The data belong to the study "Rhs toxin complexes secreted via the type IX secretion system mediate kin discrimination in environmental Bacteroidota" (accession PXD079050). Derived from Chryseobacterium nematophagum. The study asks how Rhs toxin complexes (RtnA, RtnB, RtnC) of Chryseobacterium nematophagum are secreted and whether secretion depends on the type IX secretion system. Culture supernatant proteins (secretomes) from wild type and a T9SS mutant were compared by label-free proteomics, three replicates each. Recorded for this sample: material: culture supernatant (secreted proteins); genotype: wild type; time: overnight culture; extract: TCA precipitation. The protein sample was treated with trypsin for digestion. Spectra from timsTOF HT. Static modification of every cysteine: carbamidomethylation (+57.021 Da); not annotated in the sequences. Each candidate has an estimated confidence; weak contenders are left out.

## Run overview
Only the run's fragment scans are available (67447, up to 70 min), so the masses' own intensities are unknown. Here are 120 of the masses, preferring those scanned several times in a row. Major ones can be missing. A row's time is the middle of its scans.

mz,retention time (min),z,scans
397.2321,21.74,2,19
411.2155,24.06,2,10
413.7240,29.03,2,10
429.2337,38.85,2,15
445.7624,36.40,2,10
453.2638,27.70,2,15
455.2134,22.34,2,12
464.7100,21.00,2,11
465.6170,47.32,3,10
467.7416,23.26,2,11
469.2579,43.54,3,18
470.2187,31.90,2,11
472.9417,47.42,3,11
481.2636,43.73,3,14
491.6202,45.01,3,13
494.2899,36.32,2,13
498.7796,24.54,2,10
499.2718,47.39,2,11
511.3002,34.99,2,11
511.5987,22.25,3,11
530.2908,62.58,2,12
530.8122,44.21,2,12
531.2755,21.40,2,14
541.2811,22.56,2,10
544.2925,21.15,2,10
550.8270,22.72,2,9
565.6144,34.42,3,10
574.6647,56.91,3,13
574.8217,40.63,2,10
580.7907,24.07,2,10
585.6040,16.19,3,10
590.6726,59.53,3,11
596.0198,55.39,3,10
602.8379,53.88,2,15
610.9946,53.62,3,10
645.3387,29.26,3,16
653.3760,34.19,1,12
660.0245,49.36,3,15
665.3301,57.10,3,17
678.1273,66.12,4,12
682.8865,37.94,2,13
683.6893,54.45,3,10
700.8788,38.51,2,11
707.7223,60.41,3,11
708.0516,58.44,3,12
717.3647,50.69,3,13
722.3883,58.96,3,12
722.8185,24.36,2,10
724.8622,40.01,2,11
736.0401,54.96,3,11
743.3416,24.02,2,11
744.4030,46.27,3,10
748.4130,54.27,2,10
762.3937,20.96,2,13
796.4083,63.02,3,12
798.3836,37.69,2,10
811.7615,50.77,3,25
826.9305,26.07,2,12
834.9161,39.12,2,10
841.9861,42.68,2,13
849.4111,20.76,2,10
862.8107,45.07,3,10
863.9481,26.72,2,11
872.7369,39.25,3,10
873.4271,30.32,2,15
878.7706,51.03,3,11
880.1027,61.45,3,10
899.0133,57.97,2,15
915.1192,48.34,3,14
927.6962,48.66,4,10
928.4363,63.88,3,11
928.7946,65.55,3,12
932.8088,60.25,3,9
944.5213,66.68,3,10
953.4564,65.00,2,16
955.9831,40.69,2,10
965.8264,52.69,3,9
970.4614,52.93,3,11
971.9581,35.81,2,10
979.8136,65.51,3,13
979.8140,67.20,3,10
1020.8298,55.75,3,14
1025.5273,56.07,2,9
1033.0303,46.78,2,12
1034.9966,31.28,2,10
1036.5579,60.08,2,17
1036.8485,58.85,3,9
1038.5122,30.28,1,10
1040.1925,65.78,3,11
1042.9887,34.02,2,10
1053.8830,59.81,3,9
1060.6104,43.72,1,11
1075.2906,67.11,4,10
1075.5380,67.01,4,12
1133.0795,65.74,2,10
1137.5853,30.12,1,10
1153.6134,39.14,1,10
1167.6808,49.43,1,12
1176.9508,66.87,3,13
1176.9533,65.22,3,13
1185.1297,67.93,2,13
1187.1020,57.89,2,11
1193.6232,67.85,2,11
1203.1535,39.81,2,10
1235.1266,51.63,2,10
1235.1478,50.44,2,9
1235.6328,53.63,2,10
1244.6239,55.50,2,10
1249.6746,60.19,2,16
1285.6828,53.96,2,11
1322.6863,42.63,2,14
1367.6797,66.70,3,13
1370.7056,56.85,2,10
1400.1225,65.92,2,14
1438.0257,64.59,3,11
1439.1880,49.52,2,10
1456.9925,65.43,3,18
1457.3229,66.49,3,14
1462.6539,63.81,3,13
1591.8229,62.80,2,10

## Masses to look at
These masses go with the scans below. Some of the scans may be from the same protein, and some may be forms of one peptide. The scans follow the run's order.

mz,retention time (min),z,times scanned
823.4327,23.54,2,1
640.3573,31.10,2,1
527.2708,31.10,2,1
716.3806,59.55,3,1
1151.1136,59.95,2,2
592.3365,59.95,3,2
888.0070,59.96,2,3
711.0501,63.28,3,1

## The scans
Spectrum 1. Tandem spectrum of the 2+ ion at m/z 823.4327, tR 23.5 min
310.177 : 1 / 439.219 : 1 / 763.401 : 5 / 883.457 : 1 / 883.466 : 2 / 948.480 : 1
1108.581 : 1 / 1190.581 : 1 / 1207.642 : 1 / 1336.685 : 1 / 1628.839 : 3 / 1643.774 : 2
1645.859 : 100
Proposed sequence: no peptide assigned

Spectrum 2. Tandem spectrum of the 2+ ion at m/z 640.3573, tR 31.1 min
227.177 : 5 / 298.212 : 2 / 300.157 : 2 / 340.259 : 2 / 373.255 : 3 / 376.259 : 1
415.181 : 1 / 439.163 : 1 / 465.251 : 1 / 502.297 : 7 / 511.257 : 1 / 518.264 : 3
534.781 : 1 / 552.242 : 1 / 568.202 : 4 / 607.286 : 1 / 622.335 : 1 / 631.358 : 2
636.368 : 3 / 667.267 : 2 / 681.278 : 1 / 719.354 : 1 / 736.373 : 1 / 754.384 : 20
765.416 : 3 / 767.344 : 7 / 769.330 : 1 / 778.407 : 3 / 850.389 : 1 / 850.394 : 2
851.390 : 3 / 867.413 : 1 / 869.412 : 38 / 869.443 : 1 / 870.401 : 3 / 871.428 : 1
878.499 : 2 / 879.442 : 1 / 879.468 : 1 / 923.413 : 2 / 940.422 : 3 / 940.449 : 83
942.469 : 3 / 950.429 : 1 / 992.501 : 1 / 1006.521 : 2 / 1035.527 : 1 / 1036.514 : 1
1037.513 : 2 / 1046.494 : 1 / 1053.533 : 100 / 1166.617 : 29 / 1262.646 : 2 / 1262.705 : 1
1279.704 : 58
Proposed sequence: ILIADDHEVVR (prob. 0.99)
Protein: DNA-binding response regulator (D1631_09445, A0A3M7THJ9)
Labelled peaks: 373.255 [y3]; 502.297 [y4]; 754.384 [y6]; 869.412 [y7]; 940.449 [y8]; 1053.533 [y9]; 1166.617 [y10]; 227.177 [b2]; 340.259 [b3]; 778.407 [b7]; 1006.521 [b9]; 622.335 [y5-NH3]; 736.373 [y6-H2O]; 923.413 [y8-NH3]; 1035.527 [y9-H2O]; 1036.514 [y9-NH3]; 518.264 [y9-H2O²⁺]; 1279.704 [precursor]; 298.212 [internal-LIA]; 300.157 [internal-IAD]; 415.181 [internal-IADD]

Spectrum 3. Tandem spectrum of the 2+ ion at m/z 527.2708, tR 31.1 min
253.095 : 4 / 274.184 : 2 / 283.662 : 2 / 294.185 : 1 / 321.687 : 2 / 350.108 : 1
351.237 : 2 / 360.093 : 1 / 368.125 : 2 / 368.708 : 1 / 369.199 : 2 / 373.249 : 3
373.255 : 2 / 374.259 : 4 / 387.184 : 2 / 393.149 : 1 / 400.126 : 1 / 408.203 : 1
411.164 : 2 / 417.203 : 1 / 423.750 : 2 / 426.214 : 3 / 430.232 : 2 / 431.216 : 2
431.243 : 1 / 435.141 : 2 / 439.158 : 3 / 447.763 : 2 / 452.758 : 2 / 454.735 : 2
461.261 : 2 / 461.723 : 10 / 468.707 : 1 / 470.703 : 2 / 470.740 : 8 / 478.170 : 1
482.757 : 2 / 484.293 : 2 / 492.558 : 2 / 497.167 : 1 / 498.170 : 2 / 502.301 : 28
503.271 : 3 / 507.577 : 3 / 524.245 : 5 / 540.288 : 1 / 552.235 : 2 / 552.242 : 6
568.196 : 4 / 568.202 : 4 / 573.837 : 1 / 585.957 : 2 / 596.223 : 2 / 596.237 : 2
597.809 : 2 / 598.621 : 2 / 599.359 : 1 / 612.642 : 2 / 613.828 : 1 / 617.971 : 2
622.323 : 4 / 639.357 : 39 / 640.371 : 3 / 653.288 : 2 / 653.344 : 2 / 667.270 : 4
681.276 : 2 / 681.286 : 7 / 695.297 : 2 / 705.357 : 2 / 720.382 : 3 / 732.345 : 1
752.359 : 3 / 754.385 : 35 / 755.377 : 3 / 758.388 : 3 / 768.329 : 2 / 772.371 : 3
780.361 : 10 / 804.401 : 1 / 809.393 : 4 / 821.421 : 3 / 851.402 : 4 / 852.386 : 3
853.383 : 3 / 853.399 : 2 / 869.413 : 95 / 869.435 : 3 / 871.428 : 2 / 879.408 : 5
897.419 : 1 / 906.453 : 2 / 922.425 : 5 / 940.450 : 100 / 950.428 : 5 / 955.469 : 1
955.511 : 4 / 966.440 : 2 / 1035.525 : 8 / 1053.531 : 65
Relative to scan 2, this peptide measures about 226.17 Da lighter. The peaks in common include that scan's y3, y4, y6, y7 and y8. Shifted by that mass: scan 2's b7 to 552.242 (b5 here), b9 to 780.361 (b7 here).
Proposed sequence: IADDHEVVR (prob. 0.99)
Protein: DNA-binding response regulator (D1631_09445, A0A3M7THJ9)
Labelled peaks: 274.184 [y2]; 373.255 [y3]; 502.301 [y4]; 639.357 [y5]; 754.385 [y6]; 869.413 [y7]; 940.450 [y8]; 552.242 [b5]; 681.286 [b6]; 780.361 [b7]; 484.293 [y4-H2O]; 622.323 [y5-NH3]; 851.402 [y7-H2O]; 852.386 [y7-NH3]; 461.723 [y8-H2O²⁺]; 431.216 [b8-H2O²⁺]; 524.245 [a5]; 653.288 [a6]; 752.359 [a7]; 1053.531 [precursor]; 253.095 [internal-DH]; 439.158 [internal-ADDH]; 497.167 [internal-DDHE]; 853.383 [y7-NH3 13C]

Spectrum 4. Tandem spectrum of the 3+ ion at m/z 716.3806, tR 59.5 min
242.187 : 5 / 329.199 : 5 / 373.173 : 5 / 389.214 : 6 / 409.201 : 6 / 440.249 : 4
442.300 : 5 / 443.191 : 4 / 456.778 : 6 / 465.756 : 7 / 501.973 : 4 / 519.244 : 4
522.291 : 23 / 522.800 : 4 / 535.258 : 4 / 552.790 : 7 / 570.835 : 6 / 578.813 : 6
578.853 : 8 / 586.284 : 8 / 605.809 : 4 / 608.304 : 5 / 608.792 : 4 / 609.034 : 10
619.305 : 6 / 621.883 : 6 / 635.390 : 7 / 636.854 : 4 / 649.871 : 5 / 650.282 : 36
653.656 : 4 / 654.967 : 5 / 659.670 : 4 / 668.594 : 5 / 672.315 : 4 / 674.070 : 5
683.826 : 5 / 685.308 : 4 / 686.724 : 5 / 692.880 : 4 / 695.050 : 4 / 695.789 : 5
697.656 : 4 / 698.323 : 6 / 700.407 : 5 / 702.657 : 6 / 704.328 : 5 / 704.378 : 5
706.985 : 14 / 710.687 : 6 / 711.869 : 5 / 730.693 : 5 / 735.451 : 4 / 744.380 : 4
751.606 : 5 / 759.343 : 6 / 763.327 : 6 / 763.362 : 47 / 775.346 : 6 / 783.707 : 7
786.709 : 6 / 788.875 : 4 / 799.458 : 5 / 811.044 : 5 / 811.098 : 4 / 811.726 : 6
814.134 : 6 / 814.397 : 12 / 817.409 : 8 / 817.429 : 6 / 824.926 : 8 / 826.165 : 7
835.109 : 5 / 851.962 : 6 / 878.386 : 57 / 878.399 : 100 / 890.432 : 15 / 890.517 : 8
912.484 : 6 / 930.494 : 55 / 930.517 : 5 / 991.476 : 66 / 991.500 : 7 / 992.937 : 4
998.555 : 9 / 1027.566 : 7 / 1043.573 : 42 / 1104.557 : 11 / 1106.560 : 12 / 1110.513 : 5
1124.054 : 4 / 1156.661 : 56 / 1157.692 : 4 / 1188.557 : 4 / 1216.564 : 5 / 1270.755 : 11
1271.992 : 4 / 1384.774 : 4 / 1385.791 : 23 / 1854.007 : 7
Proposed sequence: LKSEPFDLILLDIDM[+15.9949]PGSK (prob. 0.99)
Protein: DNA-binding response regulator (D1631_09445, A0A3M7THJ9)
Labelled peaks: 535.258 [y5]; 650.282 [y6]; 763.362 [y7]; 878.399 [y8]; 991.476 [y9]; 1104.557 [y10]; 552.790 [y10²⁺]; 242.187 [b2]; 817.409 [b7]; 409.201 [b7²⁺]; 930.494 [b8]; 465.756 [b8²⁺]; 1043.573 [b9]; 522.291 [b9²⁺]; 1156.661 [b10]; 1384.774 [b12]; 692.880 [b12²⁺]; 586.284 [y6-CH4SO]; 814.397 [y8-CH4SO]; 440.249 [b4-H2O]; 912.484 [b8-H2O]; 695.050 [precursor-CH4SO³⁺]

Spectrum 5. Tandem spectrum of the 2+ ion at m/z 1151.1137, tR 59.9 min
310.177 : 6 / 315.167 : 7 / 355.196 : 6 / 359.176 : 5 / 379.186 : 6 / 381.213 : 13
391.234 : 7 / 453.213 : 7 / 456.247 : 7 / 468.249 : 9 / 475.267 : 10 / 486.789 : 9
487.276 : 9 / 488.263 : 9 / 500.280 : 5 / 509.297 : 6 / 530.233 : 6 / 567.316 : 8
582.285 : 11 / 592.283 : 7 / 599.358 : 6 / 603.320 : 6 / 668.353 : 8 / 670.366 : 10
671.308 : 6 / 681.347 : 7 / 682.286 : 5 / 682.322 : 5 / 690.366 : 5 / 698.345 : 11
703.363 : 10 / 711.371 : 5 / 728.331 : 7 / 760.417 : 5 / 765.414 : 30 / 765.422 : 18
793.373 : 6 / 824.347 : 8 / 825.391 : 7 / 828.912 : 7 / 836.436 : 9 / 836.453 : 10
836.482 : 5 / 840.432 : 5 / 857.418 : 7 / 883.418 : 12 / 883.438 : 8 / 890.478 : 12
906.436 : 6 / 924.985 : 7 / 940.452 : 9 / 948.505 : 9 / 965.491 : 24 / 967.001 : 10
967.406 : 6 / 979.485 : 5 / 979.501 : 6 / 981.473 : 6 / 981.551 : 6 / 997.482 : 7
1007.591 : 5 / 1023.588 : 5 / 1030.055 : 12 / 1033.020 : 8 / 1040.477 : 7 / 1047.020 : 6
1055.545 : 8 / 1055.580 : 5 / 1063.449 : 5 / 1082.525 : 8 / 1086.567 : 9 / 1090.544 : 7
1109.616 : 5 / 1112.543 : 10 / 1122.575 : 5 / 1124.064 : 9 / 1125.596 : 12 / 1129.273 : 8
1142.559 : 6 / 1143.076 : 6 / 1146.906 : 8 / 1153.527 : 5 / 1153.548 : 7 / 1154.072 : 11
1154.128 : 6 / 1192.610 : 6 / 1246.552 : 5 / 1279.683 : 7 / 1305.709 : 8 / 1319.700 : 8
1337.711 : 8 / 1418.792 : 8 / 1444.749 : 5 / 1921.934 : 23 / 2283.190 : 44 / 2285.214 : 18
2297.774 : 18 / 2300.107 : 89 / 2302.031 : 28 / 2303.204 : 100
Proposed sequence: GNGNLEIANLLNLEAPTVGTYK (prob. 0.99)
Protein: DNA-binding response regulator (D1631_09445, A0A3M7THJ9)
Labelled peaks: 310.177 [y2]; 468.249 [y4]; 567.316 [y5]; 668.353 [y6]; 765.414 [y7]; 836.453 [y8]; 965.491 [y9]; 1192.610 [y11]; 1305.709 [y12]; 1418.792 [y13]; 1122.575 [y21²⁺]; 698.345 [b7]; 883.418 [b9]; 1109.616 [b11]; 979.485 [b10-NH3]; 1319.700 [b13-NH3]

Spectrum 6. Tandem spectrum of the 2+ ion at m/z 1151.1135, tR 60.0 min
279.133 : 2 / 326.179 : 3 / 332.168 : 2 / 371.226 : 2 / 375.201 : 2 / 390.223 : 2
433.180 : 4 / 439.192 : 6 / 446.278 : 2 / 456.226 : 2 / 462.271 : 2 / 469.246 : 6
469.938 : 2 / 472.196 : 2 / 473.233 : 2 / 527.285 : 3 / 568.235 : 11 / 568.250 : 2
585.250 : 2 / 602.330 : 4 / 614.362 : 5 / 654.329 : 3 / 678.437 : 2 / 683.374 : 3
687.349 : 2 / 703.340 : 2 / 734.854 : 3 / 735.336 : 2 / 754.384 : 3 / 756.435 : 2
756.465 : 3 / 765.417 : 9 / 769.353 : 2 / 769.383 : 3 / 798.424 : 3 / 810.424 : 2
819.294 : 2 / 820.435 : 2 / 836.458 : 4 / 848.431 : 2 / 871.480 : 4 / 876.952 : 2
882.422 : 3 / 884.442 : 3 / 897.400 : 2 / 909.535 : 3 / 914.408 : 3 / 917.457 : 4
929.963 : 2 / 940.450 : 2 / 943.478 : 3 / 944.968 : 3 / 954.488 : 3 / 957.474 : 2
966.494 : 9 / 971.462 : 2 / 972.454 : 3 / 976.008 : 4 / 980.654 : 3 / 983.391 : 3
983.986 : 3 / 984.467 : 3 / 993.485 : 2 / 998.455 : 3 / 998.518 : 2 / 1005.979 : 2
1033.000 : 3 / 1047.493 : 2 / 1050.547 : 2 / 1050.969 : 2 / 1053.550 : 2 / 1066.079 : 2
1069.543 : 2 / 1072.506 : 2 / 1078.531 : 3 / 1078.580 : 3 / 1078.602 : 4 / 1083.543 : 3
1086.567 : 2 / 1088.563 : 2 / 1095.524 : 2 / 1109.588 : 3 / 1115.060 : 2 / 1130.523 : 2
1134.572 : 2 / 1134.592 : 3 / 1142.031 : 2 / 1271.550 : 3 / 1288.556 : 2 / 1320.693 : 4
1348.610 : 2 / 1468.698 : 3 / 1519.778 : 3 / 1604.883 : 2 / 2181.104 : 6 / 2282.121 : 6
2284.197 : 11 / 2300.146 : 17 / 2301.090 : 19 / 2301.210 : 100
Proposed sequence: GNGNLEIANLLNLEAPTVGTYK (prob. 0.90)
Protein: DNA-binding response regulator (D1631_09445, A0A3M7THJ9)
Labelled peaks: 765.417 [y7]; 836.458 [y8]; 1078.580 [y10]; 456.226 [b5]; 769.383 [b8]; 1109.588 [b11]; 439.192 [b5-NH3]; 568.235 [b6-NH3]; 1519.778 [b15-NH3]; 2301.210 [precursor]

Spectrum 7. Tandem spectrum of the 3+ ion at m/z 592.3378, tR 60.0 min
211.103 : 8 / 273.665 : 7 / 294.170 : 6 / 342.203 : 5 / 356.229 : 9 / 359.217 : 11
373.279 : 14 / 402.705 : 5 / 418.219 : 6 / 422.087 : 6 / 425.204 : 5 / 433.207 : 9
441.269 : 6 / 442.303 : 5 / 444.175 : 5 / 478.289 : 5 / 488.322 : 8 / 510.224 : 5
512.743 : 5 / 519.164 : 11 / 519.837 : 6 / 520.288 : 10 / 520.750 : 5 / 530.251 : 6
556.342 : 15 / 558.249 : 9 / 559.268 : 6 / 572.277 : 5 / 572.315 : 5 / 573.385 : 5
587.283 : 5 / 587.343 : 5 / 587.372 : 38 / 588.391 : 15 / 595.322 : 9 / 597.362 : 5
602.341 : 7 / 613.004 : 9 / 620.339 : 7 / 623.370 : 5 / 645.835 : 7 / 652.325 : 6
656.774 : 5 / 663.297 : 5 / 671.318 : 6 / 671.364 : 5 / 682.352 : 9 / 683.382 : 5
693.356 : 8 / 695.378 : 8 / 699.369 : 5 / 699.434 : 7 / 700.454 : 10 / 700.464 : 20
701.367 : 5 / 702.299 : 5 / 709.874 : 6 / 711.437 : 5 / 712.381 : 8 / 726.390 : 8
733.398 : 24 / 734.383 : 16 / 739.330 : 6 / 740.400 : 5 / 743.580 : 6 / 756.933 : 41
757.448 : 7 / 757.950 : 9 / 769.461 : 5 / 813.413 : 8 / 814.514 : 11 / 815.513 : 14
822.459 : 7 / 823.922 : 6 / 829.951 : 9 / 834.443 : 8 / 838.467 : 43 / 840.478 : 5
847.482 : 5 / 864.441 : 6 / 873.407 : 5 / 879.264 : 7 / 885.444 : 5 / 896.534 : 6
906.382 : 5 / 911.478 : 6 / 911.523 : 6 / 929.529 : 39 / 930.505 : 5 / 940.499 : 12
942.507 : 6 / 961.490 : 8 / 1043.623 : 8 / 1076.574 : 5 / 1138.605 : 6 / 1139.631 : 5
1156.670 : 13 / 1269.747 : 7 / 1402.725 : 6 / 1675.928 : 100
Proposed sequence: VYDKLNIDNIVDLLK (prob. 0.99)
Protein: DNA-binding response regulator (D1631_09445, A0A3M7THJ9)
Labelled peaks: 373.279 [y3]; 587.372 [y5]; 700.464 [y6]; 814.514 [y7]; 929.529 [y8]; 1156.670 [y10]; 1269.747 [y11]; 699.434 [y12²⁺]; 756.933 [y13²⁺]; 1675.928 [y14]; 838.467 [y14²⁺]; 733.398 [b6]; 961.490 [b8]; 1402.725 [b12]; 911.523 [y8-H2O]; 1139.631 [y10-NH3]; 829.951 [y14-NH3²⁺]; 693.356 [b12-NH3²⁺]; 342.203 [internal-DLL]; 356.229 [internal-KLN]; 441.269 [internal-IVDL]

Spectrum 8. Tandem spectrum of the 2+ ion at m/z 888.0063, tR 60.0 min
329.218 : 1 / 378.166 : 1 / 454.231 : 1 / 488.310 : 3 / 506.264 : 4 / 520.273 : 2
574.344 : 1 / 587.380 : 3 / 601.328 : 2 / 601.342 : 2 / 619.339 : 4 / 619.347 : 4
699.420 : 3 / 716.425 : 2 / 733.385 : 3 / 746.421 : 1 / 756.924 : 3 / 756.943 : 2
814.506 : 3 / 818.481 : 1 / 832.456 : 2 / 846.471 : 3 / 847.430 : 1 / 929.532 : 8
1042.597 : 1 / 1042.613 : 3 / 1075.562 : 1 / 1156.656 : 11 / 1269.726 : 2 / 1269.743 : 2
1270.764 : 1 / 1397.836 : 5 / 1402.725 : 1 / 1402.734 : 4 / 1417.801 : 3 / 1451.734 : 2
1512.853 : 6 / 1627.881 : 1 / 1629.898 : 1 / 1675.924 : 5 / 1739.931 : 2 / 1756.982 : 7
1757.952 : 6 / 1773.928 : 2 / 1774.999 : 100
Same neutral mass as scan 7, at another charge and at about the same time. The peaks in common include that scan's y5, y7, y8, y10, y11, y12²⁺, y13²⁺ and y14.
Proposed sequence: VYDKLNIDNIVDLLK (prob. 0.99)
Protein: DNA-binding response regulator (D1631_09445, A0A3M7THJ9)
Labelled peaks: 488.310 [y4]; 587.380 [y5]; 814.506 [y7]; 929.532 [y8]; 1042.613 [y9]; 1156.656 [y10]; 1269.743 [y11]; 1397.836 [y12]; 699.420 [y12²⁺]; 1512.853 [y13]; 756.943 [y13²⁺]; 1675.924 [y14]; 378.166 [b3]; 506.264 [b4]; 619.347 [b5]; 733.385 [b6]; 846.471 [b7]; 1402.725 [b12]; 601.328 [b5-H2O]; 818.481 [a7]; 1774.999 [precursor]

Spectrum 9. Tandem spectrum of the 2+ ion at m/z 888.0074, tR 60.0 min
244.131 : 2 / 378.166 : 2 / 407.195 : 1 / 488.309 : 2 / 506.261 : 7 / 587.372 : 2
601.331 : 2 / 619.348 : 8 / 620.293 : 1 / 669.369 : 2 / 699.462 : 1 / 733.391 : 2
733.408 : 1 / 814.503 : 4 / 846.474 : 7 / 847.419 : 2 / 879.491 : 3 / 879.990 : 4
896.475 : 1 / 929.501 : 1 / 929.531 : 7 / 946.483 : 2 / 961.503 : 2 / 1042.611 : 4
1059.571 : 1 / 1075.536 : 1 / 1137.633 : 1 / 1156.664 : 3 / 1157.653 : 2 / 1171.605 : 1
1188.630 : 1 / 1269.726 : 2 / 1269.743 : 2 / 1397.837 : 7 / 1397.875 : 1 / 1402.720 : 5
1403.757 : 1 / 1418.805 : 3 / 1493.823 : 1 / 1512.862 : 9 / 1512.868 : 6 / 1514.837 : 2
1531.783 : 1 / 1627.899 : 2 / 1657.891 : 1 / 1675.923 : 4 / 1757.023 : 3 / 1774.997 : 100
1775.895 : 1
Same precursor as scan 8 and at about the same time. Shared peaks include scan 8's y7, y8, y9, y10, y11, y12, y13 and y14.
Proposed sequence: VYDKLNIDNIVDLLK (prob. 0.99)
Protein: DNA-binding response regulator (D1631_09445, A0A3M7THJ9)
Labelled peaks: 488.309 [y4]; 587.372 [y5]; 814.503 [y7]; 929.531 [y8]; 1042.611 [y9]; 1156.664 [y10]; 1269.743 [y11]; 1397.837 [y12]; 1512.862 [y13]; 1675.923 [y14]; 378.166 [b3]; 506.261 [b4]; 619.348 [b5]; 733.391 [b6]; 846.474 [b7]; 961.503 [b8]; 1075.536 [b9]; 1188.630 [b10]; 1402.720 [b12]; 601.331 [b5-H2O]; 1171.605 [b10-NH3]; 879.491 [precursor-NH3²⁺]; 1774.997 [precursor]; 407.195 [internal-YDK]; 879.990 [precursor-NH3²⁺ 13C]

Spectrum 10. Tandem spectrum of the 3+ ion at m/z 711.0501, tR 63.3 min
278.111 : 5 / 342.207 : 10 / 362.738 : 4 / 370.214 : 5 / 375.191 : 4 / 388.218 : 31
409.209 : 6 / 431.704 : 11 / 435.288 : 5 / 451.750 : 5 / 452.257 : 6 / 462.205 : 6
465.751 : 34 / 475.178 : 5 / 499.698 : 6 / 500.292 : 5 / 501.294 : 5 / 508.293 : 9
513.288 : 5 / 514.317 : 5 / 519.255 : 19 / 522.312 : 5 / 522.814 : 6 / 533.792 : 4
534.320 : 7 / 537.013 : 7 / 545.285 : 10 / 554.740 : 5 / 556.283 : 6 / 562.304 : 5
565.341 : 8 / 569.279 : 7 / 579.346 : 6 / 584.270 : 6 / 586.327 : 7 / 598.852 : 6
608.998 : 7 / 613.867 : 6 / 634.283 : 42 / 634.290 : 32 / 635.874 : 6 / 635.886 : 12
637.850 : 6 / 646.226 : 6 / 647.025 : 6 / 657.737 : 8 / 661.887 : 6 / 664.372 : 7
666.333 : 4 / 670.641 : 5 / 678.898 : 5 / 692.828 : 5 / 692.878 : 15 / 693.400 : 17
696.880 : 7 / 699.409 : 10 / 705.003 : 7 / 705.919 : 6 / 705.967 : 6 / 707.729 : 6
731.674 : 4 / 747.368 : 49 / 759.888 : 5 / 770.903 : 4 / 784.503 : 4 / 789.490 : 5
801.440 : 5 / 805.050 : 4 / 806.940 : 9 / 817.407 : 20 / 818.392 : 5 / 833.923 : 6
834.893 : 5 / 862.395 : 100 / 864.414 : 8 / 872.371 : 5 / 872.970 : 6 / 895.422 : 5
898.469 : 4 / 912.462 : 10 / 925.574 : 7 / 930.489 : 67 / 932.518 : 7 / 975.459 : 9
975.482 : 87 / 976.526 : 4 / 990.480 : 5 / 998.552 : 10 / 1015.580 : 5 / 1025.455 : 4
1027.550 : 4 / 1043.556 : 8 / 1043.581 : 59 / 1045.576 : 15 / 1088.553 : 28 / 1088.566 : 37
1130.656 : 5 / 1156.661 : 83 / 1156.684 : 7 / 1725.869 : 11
Compared with scan 4, the neutral mass is about 15.99 Da lighter. Shared peaks include scan 4's b7, b7²⁺, b8, b8²⁺, b9, b10 and b12²⁺. Shifted by that mass: scan 4's y5 to 519.255, y6 to 634.283, y7 to 747.368, y8 to 862.395, y9 to 975.482.
Proposed sequence: LKSEPFDLILLDIDMPGSK (prob. 0.99)
Protein: DNA-binding response regulator (D1631_09445, A0A3M7THJ9)
Labelled peaks: 388.218 [y4]; 519.255 [y5]; 634.283 [y6]; 747.368 [y7]; 862.395 [y8]; 431.704 [y8²⁺]; 975.482 [y9]; 1088.566 [y10]; 817.407 [b7]; 409.209 [b7²⁺]; 930.489 [b8]; 465.751 [b8²⁺]; 1043.581 [b9]; 1156.661 [b10]; 692.878 [b12²⁺]; 806.940 [b14²⁺]; 370.214 [y4-H2O]; 513.288 [b9-H2O²⁺]; 912.462 [b16-NH3²⁺]; 1015.580 [a9]; 699.409 [internal-PFDLIL]

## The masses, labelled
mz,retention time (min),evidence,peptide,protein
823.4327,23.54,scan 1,not assigned,-
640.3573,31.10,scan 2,ILIADDHEVVR,DNA-binding response regulator (A0A3M7THJ9)
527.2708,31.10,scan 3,IADDHEVVR,DNA-binding response regulator (A0A3M7THJ9)
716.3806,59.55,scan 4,LKSEPFDLILLDIDM[+15.9949]PGSK,DNA-binding response regulator (A0A3M7THJ9)
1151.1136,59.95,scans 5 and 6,GNGNLEIANLLNLEAPTVGTYK,DNA-binding response regulator (A0A3M7THJ9)
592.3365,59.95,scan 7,VYDKLNIDNIVDLLK,DNA-binding response regulator (A0A3M7THJ9)
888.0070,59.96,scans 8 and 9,VYDKLNIDNIVDLLK,DNA-binding response regulator (A0A3M7THJ9)
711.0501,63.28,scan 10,LKSEPFDLILLDIDMPGSK,DNA-binding response regulator (A0A3M7THJ9)

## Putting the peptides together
- Scans 2, 3, 4, 5, 6, 7, 8, 9 and 10: 5 peptides of DNA-binding response regulator (D1631_09445, A0A3M7THJ9). These scans cover residues 5-15, 44-62, 160-181 and 184-198 of its 204 residues.